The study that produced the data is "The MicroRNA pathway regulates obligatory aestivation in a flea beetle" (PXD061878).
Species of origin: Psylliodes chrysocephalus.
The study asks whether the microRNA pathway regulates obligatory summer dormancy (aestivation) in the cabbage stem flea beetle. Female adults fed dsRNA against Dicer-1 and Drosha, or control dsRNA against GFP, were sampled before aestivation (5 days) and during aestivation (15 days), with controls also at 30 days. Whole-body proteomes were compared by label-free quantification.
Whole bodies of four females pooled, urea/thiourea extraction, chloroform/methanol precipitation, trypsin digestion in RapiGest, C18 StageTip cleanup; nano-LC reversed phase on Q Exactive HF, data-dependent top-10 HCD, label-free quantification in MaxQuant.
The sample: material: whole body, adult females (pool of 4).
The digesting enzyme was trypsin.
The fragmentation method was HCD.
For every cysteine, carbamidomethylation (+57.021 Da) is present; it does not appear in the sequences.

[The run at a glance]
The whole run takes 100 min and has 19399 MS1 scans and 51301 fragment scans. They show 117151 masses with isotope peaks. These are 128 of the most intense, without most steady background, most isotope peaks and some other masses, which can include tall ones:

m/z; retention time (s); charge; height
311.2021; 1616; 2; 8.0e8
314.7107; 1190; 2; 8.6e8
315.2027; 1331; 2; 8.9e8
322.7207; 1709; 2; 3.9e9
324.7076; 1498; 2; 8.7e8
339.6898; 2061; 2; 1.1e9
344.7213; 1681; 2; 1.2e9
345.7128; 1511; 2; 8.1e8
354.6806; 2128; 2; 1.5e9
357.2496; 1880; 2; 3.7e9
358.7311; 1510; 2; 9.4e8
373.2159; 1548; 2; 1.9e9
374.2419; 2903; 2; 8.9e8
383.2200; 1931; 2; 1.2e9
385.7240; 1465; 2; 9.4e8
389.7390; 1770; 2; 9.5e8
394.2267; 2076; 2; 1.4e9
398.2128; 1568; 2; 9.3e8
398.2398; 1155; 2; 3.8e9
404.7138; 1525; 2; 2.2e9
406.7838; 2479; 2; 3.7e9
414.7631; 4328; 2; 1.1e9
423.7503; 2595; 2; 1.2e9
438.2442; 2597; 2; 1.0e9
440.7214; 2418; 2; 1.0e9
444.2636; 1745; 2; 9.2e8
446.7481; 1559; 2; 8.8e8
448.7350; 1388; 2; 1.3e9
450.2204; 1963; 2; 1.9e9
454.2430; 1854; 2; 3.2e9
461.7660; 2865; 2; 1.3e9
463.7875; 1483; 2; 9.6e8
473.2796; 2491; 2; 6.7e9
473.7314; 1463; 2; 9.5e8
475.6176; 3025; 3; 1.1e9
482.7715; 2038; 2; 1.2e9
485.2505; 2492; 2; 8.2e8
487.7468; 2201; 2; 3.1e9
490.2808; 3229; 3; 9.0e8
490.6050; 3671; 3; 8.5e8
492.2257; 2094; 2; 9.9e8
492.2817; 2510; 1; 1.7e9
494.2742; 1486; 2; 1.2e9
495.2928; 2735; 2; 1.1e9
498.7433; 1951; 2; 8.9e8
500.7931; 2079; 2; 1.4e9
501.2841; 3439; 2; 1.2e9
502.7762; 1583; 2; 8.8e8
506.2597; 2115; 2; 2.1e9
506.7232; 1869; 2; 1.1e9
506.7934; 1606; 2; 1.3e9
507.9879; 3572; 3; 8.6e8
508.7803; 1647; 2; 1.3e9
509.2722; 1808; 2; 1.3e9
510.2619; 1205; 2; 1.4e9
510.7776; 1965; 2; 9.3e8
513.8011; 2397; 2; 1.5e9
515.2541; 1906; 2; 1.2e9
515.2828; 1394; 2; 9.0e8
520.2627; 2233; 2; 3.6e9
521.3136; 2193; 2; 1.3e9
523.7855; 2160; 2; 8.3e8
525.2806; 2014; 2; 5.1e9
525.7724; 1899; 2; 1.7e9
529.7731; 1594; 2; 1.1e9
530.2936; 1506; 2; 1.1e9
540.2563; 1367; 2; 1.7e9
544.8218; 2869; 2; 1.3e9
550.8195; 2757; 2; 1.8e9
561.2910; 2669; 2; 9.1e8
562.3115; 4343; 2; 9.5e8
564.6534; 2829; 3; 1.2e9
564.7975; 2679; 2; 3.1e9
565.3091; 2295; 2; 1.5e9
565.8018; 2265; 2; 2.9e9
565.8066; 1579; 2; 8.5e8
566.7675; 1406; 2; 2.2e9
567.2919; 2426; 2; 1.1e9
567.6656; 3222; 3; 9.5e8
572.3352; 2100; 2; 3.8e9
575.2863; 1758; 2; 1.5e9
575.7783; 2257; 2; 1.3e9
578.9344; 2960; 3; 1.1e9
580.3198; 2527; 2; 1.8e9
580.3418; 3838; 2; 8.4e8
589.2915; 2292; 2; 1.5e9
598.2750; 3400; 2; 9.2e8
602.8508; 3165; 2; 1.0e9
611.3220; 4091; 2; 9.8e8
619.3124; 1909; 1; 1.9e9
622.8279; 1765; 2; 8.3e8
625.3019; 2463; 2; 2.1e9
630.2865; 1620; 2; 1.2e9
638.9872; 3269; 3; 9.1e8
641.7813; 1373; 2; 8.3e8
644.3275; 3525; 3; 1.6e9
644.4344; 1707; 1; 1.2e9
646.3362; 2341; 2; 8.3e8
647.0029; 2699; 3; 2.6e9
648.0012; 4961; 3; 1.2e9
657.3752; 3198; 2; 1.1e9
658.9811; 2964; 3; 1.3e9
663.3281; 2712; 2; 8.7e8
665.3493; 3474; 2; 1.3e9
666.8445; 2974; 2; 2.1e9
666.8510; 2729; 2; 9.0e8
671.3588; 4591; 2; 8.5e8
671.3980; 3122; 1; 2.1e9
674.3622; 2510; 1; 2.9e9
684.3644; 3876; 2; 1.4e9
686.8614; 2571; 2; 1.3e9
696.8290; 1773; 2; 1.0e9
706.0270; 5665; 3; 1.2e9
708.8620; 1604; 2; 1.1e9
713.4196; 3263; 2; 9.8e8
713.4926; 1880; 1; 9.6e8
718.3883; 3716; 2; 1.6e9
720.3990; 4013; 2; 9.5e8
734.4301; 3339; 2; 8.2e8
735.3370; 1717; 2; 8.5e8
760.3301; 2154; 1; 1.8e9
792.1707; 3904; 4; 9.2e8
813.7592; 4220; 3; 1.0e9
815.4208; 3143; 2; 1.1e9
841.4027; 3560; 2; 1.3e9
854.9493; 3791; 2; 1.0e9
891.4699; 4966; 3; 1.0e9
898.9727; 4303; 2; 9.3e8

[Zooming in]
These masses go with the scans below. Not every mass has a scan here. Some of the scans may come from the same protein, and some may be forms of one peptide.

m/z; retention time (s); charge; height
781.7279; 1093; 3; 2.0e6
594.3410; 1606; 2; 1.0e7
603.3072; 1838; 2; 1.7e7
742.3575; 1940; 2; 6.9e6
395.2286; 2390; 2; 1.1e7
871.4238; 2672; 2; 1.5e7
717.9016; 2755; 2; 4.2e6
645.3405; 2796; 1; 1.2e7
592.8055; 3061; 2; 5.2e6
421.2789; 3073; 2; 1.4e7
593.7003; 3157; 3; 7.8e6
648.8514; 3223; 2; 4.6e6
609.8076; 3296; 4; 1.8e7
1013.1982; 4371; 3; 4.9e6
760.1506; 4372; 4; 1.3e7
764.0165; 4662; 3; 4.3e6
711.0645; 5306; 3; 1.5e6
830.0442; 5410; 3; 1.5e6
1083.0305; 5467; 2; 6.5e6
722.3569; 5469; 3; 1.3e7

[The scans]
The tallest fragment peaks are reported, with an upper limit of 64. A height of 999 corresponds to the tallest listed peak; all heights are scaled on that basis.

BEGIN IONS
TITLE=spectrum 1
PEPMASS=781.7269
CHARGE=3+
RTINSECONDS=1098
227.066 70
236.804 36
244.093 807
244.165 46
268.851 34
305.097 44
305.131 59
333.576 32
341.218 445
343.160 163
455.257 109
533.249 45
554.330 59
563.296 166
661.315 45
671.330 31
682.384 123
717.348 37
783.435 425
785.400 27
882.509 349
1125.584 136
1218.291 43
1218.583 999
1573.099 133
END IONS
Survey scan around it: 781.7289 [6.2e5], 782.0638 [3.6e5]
Peak assignments: nothing assigned
Call: no confident match

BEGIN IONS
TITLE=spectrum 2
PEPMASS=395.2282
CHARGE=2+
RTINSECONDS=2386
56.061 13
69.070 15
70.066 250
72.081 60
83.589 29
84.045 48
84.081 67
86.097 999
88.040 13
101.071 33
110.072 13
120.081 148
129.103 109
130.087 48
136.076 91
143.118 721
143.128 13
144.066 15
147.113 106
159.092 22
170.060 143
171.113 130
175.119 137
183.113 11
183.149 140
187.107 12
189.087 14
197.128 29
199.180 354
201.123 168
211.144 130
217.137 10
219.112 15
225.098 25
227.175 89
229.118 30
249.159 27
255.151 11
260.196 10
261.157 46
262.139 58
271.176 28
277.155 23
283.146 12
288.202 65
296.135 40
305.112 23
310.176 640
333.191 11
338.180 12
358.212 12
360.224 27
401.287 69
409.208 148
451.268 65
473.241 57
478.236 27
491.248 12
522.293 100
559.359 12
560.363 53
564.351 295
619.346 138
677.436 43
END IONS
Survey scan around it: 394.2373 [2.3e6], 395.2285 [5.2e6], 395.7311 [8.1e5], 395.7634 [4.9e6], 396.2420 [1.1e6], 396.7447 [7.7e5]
Peak assignments: y1 (147.113); y2 (262.139); y3 (409.208); y4 (522.293); y5 (619.346); y5(2+) (310.176); b2 (171.113); y1-H2O (129.103); y1-NH3 (130.087); a2 (143.118); LP-CO internal (183.149); LP internal (211.144); PLF internal (358.212); PLFD internal (473.241); Imm-P (70.066); Imm-K-NH3 (84.081); Imm-L/I (86.097); Imm-D (88.040); Imm-F (120.081)
Call: GLPLFDK
Conf.: high, 95%

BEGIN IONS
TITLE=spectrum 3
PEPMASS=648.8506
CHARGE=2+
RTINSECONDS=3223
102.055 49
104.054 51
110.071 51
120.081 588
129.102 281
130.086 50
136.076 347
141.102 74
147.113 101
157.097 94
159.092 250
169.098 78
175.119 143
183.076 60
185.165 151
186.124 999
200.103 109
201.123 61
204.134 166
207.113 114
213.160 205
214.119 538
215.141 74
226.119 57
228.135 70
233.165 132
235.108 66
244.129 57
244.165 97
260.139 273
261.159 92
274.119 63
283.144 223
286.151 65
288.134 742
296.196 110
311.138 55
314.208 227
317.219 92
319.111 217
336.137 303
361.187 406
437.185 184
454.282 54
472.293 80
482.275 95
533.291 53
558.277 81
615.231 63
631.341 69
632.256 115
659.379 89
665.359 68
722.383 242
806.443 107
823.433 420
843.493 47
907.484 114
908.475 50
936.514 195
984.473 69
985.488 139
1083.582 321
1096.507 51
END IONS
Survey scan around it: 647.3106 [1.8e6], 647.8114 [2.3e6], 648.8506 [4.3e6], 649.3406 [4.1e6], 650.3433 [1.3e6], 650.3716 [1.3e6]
Peak assignments: y1 (147.113); y2 (204.134); y3 (317.219); y7 (665.359); y8 (722.383); y9 (823.433); y10 (936.514); y11 (1083.582); b2 (214.119); b3 (361.187); y1-H2O (129.102); y1-NH3 (130.086); y11-H2O(2+) (533.291); a2 (186.124); Imm-F (120.081)
Call: NVFLTGGSGFLGK
Conf.: very high, 99%

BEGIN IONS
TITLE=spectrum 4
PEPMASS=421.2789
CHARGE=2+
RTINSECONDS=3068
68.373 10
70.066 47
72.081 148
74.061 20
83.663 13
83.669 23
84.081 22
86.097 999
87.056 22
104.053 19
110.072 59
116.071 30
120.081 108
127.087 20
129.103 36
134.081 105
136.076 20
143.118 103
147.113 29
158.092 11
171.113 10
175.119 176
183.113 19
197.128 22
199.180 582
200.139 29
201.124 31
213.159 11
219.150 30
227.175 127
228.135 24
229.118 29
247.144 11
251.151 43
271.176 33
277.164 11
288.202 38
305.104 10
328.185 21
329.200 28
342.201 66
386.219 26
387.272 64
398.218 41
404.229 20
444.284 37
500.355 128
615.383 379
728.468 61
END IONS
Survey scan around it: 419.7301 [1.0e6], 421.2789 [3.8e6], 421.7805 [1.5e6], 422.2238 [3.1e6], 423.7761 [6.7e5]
Peak assignments: y1 (175.119); y2 (288.202); y3 (387.272); y4 (500.355); y5 (615.383); y6 (728.468); b2 (227.175); b3 (342.201); y1-NH3 (158.092); y2-NH3 (271.176); a2 (199.180); LD-CO internal (201.124); IV internal (213.159); LD internal (229.118); DIV internal (328.185); Imm-V (72.081); Imm-L/I (86.097)
Call: ILDIVLR
Conf.: moderate, 70%
Alternatives: LLDLVIR (very low, 30%)

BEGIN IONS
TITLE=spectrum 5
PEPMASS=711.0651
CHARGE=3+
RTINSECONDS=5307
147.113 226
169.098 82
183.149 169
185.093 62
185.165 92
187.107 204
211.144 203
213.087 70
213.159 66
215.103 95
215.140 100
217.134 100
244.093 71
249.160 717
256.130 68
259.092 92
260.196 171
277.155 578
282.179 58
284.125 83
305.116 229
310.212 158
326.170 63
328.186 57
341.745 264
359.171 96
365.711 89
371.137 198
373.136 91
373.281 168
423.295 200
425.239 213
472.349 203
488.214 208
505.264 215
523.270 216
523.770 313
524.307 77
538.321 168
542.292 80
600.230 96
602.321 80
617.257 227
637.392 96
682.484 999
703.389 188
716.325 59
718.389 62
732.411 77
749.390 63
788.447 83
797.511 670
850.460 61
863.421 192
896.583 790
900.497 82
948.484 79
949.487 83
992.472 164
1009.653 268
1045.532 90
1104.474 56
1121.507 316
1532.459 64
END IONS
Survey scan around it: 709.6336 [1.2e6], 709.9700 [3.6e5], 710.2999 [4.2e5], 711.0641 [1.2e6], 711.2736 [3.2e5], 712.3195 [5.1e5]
Peak assignments: y1 (147.113); y2 (260.196); y3 (373.281); y4 (472.349); y6 (682.484); y6(2+) (341.745); y7 (797.511); y8 (896.583); y9 (1009.653); b2 (277.155); b4 (505.264); b5 (602.321); b6 (749.390); b7 (863.421); b8 (992.472); b9 (1121.507); b9-NH3 (1104.474); a2 (249.160); PI-CO internal (183.149); DP-CO internal (185.093); IV-CO internal (185.165); VD-CO internal (187.107); PI internal (211.144); DP internal (213.087); IV internal (213.159); VD internal (215.103); NE internal (244.093); EE internal (259.092); PIV internal (310.212); IDP internal (326.170); IVD internal (328.186); PFN internal (359.171); NEE internal (373.136); PIVL internal (423.295); IVDP internal (425.239); PFNE internal (488.214); PFNEE internal (617.257)
Call: LYIDPFNEEIVDPIVLLK at M+1
Conf.: very high, 99%

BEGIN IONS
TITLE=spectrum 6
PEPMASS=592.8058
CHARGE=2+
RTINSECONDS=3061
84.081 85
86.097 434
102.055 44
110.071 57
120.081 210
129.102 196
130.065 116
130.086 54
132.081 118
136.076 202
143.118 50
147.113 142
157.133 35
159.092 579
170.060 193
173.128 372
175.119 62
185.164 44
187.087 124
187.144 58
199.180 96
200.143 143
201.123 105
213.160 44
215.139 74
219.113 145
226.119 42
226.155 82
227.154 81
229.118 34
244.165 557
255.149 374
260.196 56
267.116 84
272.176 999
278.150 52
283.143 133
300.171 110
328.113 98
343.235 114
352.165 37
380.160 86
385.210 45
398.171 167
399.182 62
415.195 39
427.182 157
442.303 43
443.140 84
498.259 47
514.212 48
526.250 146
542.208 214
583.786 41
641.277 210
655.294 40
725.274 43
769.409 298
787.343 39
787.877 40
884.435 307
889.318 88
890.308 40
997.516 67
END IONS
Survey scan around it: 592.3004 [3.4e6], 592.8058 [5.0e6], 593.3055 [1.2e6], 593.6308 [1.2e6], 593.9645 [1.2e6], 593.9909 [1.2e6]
Peak assignments: y1 (147.113); y2 (244.165); y3 (343.235); y4 (442.303); y7 (769.409); y7(2+) (385.210); y8 (884.435); y9 (997.516); b2 (300.171); b3 (415.195); y1-H2O (129.102); y1-NH3 (130.086); y2-H2O (226.155); a2 (272.176); parent-NH3(2+) (583.786); ID-CO internal (201.123); ID internal (229.118); DPD internal (328.113); PDDV internal (427.182); DPDD internal (443.140); PDDVV internal (526.250); Imm-K-NH3 (84.081); Imm-L/I (86.097); Imm-W (159.092)
Call: WIDPDDVVPK at M+1
Conf.: very high, 99%

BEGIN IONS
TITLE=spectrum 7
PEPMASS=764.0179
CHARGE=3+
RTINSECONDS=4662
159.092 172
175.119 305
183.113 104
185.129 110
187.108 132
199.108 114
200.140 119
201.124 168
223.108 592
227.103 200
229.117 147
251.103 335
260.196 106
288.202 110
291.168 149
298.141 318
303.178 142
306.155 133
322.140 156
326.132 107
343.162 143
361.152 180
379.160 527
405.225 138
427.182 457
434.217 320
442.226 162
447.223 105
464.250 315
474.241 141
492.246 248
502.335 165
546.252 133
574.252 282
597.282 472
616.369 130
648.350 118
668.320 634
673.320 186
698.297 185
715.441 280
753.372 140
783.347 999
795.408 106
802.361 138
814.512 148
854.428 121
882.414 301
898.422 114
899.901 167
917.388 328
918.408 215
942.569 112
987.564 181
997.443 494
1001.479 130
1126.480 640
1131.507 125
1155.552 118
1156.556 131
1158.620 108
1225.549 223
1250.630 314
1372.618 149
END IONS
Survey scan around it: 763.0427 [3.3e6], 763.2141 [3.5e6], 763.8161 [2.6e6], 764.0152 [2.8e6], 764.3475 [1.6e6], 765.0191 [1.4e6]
Peak assignments: y1 (175.119); y2 (303.178); y3 (434.217); y4 (597.282); y5 (668.320); y6 (783.347); y7 (882.414); y8 (997.443); y9 (1126.480); y10 (1225.549); y11 (1372.618); y15(2+) (899.901); b2 (251.103); b3 (322.140); b4 (379.160); b5 (492.246); b4-H2O (361.152); b5-H2O (474.241); a2 (223.108); a5 (464.250); PE-CO internal (199.108); VE-CO internal (201.124); PE internal (227.103); VE internal (229.117); PEA internal (298.141); PEAE internal (427.182); AEFV internal (447.223); PEAEF internal (574.252); PEAEFV internal (673.320)
Call: SYAGIPEAEFVEDVDAYMQR
Conf.: very high, 99%

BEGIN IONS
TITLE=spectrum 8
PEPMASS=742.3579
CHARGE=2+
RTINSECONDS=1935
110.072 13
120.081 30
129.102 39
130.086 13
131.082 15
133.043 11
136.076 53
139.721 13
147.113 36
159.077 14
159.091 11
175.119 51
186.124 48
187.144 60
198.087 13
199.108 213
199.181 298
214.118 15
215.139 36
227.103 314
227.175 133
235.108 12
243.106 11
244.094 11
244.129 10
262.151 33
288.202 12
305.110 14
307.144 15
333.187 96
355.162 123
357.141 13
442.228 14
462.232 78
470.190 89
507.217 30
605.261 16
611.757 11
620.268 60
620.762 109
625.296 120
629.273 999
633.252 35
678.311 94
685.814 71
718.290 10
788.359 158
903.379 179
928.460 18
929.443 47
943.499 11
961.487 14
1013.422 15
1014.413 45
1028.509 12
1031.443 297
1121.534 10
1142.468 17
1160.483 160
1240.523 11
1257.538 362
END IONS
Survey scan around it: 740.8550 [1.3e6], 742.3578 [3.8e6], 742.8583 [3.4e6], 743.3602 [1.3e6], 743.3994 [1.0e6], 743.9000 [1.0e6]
Peak assignments: y1 (175.119); y2 (262.151); y3 (333.187); y4 (462.232); y5 (625.296); y6 (788.359); y7 (903.379); y8 (1031.443); y9 (1160.483); y10 (1257.538); y10(2+) (629.273); y11(2+) (685.814); b2 (227.175); y8-H2O (1013.422); y8-NH3 (1014.413); y8-H2O(2+) (507.217); y9-H2O (1142.468); y10-NH3 (1240.523); y10-H2O(2+) (620.268); y10-NH3(2+) (620.762); a2 (199.181); AS-CO internal (131.082); AS internal (159.077); PE-CO internal (199.108); PE internal (227.103); QD internal (244.094); PEQ internal (355.162); PEQD internal (470.190); PEQDY internal (633.252); Imm-Y (136.076)
Call: ILPEQDYYEASR
Conf.: very high, 99%

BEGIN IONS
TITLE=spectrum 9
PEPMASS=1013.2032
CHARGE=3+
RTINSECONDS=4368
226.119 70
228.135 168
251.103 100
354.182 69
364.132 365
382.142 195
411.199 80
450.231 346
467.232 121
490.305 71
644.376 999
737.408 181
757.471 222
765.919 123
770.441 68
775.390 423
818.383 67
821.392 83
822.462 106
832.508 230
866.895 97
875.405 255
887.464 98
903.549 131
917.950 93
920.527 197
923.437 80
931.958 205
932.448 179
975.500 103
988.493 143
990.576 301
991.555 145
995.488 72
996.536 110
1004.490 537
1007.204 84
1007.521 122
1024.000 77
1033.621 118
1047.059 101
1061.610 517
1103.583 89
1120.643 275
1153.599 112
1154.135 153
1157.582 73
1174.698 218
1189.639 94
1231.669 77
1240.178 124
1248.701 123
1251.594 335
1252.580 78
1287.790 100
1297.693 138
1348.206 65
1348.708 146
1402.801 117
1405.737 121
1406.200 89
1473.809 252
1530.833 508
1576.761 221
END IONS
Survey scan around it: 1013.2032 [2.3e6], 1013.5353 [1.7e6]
Peak assignments: y7 (832.508); y8 (903.549); y9 (990.576); y10 (1061.610); y11 (1174.698); y12 (1287.790); y13 (1402.801); y14(2+) (770.441); y18(2+) (996.536); y19(2+) (1047.059); y20(2+) (1103.583); y21(2+) (1154.135); y22(2+) (1189.639); y23(2+) (1240.178); y24(2+) (1297.693); y25(2+) (1348.206); b2 (228.135); b16(2+) (875.405); b17(2+) (931.958); b18(2+) (988.493); b19(2+) (1024.000); y23-NH3(2+) (1231.669); b12-H2O (1251.594); b12-NH3 (1252.580); b16-NH3(2+) (866.895); b17-NH3(2+) (923.437); parent-NH3(3+) (1007.204); y25(2+)+i (1348.708)
Call: INNTDTATLTHSEVHDLIASAGLQFVLR at M+1
Conf.: very high, 99%

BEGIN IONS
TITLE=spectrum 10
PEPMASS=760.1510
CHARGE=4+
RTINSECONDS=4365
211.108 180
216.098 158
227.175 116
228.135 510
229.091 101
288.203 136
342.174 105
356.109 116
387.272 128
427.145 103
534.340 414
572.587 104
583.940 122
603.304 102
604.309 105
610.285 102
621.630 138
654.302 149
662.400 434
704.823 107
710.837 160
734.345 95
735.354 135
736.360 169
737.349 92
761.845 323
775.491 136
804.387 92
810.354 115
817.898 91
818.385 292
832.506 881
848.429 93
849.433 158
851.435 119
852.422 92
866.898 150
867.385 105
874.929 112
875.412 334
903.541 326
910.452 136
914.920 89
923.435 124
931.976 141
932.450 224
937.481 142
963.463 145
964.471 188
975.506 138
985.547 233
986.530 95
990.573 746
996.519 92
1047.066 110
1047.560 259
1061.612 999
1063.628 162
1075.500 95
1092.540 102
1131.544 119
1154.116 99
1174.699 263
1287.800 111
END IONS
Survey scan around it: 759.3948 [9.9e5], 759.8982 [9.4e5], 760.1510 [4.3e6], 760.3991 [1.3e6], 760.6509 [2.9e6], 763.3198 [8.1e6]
Peak assignments: y2 (288.203); y3 (387.272); y4 (534.340); y5 (662.400); y6 (775.491); y7 (832.506); y8 (903.541); y9 (990.573); y10 (1061.612); y11 (1174.699); y12 (1287.800); y18(2+) (996.519); y19(2+) (1047.066); y21(2+) (1154.116); b2 (228.135); b3 (342.174); b15(2+) (817.898); b16(2+) (875.412); b16(3+) (583.940); b17(3+) (621.630); b22(2+) (1131.544); b2-NH3 (211.108); b16-NH3(2+) (866.898); b17-NH3(2+) (923.435); NT internal (216.098); LI internal (227.175); NN internal (229.091); y19(2+)+i (1047.560)
Call: INNTDTATLTHSEVHDLIASAGLQFVLR at M+1
Conf.: very high, 98%

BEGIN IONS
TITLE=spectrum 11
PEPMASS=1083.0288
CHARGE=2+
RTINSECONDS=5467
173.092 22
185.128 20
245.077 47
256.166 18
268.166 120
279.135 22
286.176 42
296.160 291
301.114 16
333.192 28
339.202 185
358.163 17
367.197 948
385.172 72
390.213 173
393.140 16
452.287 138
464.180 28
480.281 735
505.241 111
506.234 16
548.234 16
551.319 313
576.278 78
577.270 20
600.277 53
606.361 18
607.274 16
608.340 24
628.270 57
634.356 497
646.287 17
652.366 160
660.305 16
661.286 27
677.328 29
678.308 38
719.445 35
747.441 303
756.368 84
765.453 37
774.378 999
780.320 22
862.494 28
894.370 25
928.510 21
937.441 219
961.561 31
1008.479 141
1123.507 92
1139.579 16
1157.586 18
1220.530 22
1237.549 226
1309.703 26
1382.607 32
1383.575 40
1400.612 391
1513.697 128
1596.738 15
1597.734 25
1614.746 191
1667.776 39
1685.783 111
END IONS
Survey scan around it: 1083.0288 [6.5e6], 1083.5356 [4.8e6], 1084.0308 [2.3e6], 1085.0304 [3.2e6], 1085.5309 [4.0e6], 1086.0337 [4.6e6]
Peak assignments: y2 (333.192); y3 (390.213); y4 (505.241); y5 (576.278); y6 (677.328); y7 (774.378); y8 (937.441); y9 (1008.479); y10 (1123.507); y11 (1237.549); y12 (1400.612); y13 (1513.697); y14 (1614.746); y15 (1685.783); b3 (296.160); b4 (367.197); b5 (480.281); b6 (551.319); b7 (652.366); b8 (765.453); b9 (928.510); b11 (1157.586); y6-NH3 (660.305); y7-H2O (756.368); y11-NH3 (1220.530); y12-H2O (1382.607); y12-NH3 (1383.575); y14-H2O (1596.738); y15-H2O (1667.776); b3-NH3 (279.135); b7-H2O (634.356); b8-H2O (747.441); b11-H2O (1139.579); a3 (268.166); a4 (339.202); a5 (452.287); AT internal (173.092); LA internal (185.128); LAA internal (256.166); LAT internal (286.176); NDA internal (301.114); PTAD internal (385.172); YND internal (393.140); YNDA internal (464.180); PTADGW internal (628.270); y14-H2O+i (1597.734)
Call: (pyro)-QLAALATLYNDAYPTADGWK
Conf.: very high, 99%

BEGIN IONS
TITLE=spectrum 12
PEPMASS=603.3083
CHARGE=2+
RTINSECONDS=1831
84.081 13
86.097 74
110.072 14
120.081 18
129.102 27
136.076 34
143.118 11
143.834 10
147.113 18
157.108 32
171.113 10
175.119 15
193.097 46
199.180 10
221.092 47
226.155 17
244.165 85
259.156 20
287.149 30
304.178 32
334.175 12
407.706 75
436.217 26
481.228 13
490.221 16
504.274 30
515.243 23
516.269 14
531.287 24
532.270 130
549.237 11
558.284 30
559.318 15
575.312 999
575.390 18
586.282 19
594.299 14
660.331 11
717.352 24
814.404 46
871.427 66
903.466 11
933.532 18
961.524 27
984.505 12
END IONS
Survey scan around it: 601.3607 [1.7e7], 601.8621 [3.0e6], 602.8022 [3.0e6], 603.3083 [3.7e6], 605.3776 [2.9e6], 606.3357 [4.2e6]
Peak assignments: y1 (175.119); y4 (490.221); y6 (660.331); y7 (717.352); y8 (814.404); y8(2+) (407.706); y9 (871.427); y9(2+) (436.217); y10 (984.505); b2 (221.092); b3 (334.175); y1-H2O (157.108); y5-NH3 (586.282); a2 (193.097); Imm-L/I (86.097); Imm-Y (136.076)
Call: GYLGPGGLEEGR at M+1
Conf.: high, 90%

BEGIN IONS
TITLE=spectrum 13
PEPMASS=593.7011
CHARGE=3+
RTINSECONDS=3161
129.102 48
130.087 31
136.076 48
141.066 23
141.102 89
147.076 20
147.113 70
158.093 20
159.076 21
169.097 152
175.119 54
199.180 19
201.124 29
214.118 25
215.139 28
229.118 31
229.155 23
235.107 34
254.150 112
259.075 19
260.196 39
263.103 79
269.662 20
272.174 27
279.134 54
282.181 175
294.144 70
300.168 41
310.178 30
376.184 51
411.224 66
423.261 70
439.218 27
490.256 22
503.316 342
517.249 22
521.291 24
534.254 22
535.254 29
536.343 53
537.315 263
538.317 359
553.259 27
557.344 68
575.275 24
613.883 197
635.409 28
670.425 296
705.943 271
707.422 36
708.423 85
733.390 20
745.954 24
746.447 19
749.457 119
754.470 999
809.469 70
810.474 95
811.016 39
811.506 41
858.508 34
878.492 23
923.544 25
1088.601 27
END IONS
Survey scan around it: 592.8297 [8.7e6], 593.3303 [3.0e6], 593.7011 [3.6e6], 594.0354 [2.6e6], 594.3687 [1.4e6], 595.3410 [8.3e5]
Peak assignments: y1 (175.119); y8 (858.508); y10(2+) (557.344); y11(2+) (613.883); y12(2+) (670.425); y13(2+) (705.943); y14(2+) (754.470); y14(3+) (503.316); y15(2+) (811.016); b2 (159.076); y1-NH3 (158.093); y14-NH3(2+) (745.954); b2-H2O (141.066); b3-H2O (254.150); PA-CO internal (141.102); PA internal (169.097); IS internal (201.124); TI internal (215.139); IPA internal (282.181)
Call: GTIPAIIVRPSVVISTR
Conf.: very high, 99%
Probably mixed in: FDLTGIPPAPR [z=2] - b2 (263.103); y2 (272.174); b3 (376.184); b5 (534.254); y5 (537.315); y7 (707.422)

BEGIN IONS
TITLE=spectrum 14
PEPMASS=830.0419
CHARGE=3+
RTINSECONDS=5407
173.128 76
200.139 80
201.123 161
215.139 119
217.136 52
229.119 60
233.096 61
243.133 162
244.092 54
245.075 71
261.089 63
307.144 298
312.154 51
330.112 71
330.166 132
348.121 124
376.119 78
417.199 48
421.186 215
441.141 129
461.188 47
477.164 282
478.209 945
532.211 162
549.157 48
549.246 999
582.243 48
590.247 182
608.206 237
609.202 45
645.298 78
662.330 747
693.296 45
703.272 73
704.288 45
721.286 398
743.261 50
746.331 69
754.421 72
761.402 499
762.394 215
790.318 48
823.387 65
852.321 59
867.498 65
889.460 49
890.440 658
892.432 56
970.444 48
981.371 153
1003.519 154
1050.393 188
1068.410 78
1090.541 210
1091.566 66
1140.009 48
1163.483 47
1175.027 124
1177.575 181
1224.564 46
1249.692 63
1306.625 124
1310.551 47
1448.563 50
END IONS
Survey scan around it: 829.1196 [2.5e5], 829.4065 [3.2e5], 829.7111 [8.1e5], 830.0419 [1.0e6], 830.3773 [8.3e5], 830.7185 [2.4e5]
Peak assignments: y2 (307.144); y3 (421.186); y4 (478.209); y5 (549.246); y6 (662.330); y7 (761.402); y8 (890.440); y9 (1003.519); y10 (1090.541); y11 (1177.575); y12 (1306.625); b2 (233.096); b3 (348.121); b4 (477.164); b5 (608.206); b6 (721.286); b7 (852.321); b8 (981.371); b9 (1068.410); b11 (1310.551); y4-NH3 (461.188); y5-NH3 (532.211); y6-NH3 (645.298); b3-H2O (330.112); b6-H2O (703.272); b9-H2O (1050.393); b10-H2O (1163.483); a6 (693.296); SI-CO internal (173.128); SI internal (201.123); IE-CO internal (215.139); EV internal (229.119); IE internal (243.133); DE internal (245.075); EM internal (261.089); ESI-H2O internal (312.154); ESI internal (330.166); DEM internal (376.119); SIES internal (417.199)
Call: MTDEMIMESIESSLEVIAGNCK at M+1
Conf.: very high, 99%

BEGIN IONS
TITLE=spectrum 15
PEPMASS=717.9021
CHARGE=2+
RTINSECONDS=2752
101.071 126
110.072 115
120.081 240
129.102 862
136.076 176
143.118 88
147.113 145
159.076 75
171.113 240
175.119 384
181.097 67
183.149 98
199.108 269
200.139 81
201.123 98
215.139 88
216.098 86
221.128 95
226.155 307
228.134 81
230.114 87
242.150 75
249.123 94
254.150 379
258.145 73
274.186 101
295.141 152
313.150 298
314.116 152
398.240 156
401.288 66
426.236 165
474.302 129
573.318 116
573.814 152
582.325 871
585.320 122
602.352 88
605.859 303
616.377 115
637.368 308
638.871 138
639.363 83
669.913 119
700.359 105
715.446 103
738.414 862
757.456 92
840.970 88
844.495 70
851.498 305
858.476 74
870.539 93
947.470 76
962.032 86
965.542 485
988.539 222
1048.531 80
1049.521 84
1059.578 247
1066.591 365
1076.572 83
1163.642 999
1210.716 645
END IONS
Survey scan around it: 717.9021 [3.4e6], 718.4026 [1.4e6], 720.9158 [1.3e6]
Peak assignments: y1 (175.119); y2 (274.186); y4 (474.302); y5 (637.368); y6 (738.414); y7 (851.498); y8 (965.542); y9 (1066.591); y10 (1163.642); y10(2+) (582.325); y11(2+) (638.871); b2 (159.076); y10-H2O(2+) (573.318); y10-NH3(2+) (573.814); b3-H2O (254.150); PT-CO internal (171.113); PT-H2O internal (181.097); PT internal (199.108); NI-CO internal (200.139); TV internal (201.123); TL internal (215.139); TN internal (216.098); NI internal (228.134); PTN-H2O internal (295.141); PTN internal (313.150); LPTN internal (426.236); Imm-Y (136.076)
Call: GTLPTNITYTVVR
Conf.: very high, 99%

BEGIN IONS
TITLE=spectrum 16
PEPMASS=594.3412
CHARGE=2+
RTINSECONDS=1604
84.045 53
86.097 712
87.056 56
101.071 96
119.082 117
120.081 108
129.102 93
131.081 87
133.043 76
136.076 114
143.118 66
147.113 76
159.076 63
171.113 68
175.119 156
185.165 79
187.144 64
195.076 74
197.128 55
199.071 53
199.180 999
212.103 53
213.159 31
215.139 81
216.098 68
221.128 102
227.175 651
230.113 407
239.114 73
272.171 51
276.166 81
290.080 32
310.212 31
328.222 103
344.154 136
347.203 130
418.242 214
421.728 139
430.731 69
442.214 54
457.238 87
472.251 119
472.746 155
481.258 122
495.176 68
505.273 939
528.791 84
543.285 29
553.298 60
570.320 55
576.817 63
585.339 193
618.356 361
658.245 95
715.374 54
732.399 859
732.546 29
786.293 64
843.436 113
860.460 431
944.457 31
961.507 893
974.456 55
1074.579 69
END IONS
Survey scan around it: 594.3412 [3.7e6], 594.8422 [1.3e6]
Peak assignments: y1 (175.119); y2 (276.166); y3 (347.203); y4 (418.242); y5 (505.273); y6 (618.356); y7 (732.399); y8 (860.460); y8(2+) (430.731); y9 (961.507); y9(2+) (481.258); y10 (1074.579); b2 (227.175); b3 (328.222); b5 (570.320); y7-NH3 (715.374); y8-NH3 (843.436); y8-H2O(2+) (421.728); y9-H2O(2+) (472.251); y9-NH3(2+) (472.746); y10-H2O(2+) (528.791); b3-H2O (310.212); b5-NH3 (553.298); a2 (199.180); parent-H2O(2+) (585.339); SA-CO internal (131.081); SA internal (159.076); LT-CO internal (187.144); LT-H2O internal (197.128); TQ-H2O internal (212.103); LT internal (215.139); TQ internal (230.113); TQN internal (344.154); LTQN internal (457.238); Imm-Q-NH3 (84.045); Imm-L/I (86.097); Imm-N (87.056); Imm-Q (101.071)
Call: LLTQNISAATR
Conf.: very high, 99%

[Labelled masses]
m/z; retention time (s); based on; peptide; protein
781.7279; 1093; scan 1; unlabelled; -
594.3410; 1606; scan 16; LLTQNISAATR; Prefoldin subunit 3 (A0A9P0D579)
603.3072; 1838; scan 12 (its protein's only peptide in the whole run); GYLGPGGLEEGR at M+1; Heparan-alpha-glucosaminide N-acetyltransferase (A0A9P0CCW1) (rests on one peptide)
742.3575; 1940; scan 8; ILPEQDYYEASR; PDZ domain-containing protein (A0A9P0D251)
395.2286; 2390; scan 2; GLPLFDK; Fatty acyl-CoA reductase (A0A9P0CFZ8)
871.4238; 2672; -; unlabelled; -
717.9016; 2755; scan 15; GTLPTNITYTVVR; Uncharacterized protein (A0A9P0D4Q3)
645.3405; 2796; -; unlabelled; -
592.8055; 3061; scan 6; WIDPDDVVPK at M+1; PDZ domain-containing protein (A0A9P0D251)
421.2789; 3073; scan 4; ILDIVLR (I or L uncertain); Fatty acyl-CoA reductase (A0A9P0CFZ8)
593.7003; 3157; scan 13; GTIPAIIVRPSVVISTR; Fatty acyl-CoA reductase (A0A9P0CFZ8)
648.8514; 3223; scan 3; NVFLTGGSGFLGK; Fatty acyl-CoA reductase (A0A9P0CFZ8)
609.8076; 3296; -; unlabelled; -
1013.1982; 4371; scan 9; INNTDTATLTHSEVHDLIASAGLQFVLR at M+1; PDZ domain-containing protein (A0A9P0D251)
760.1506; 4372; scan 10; INNTDTATLTHSEVHDLIASAGLQFVLR at M+1; PDZ domain-containing protein (A0A9P0D251)
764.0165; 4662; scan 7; SYAGIPEAEFVEDVDAYMQR; Prefoldin subunit 3 (A0A9P0D579)
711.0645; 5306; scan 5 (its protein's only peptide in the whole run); LYIDPFNEEIVDPIVLLK at M+1; NudC domain-containing protein 1 (A0A9P0DEJ3) (rests on one peptide)
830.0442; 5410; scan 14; MTDEMIMESIESSLEVIAGNCK at M+1; PDZ domain-containing protein (A0A9P0D251)
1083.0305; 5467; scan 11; (pyro)-QLAALATLYNDAYPTADGWK; Uncharacterized protein (A0A9P0D4Q3)
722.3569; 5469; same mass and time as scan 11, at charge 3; (pyro)-QLAALATLYNDAYPTADGWK; Uncharacterized protein (A0A9P0D4Q3)

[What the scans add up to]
- Scans 2, 3, 4 and 13: 4 peptides of Fatty acyl-CoA reductase (PSYICH_LOCUS365, A0A9P0CFZ8). These scans cover residues 11-23, 60-66, 220-236 and 364-370 of its 508 residues.
- Scans 6, 8, 9, 10 and 14: 4 peptides of PDZ domain-containing protein (PSYICH_LOCUS8393, A0A9P0D251). These scans cover residues 55-82, 481-490, 495-516 and 559-570 of its 573 residues.
- Scans 7 and 16: 2 peptides of Prefoldin subunit 3 (PSYICH_LOCUS14554, A0A9P0D579). These scans cover residues 15-34 and 135-145 of its 189 residues.
- Scans 11 and 15: 2 peptides of Uncharacterized protein (PSYICH_LOCUS10729, A0A9P0D4Q3). These scans cover residues 57-76 and 100-112 of its 115 residues.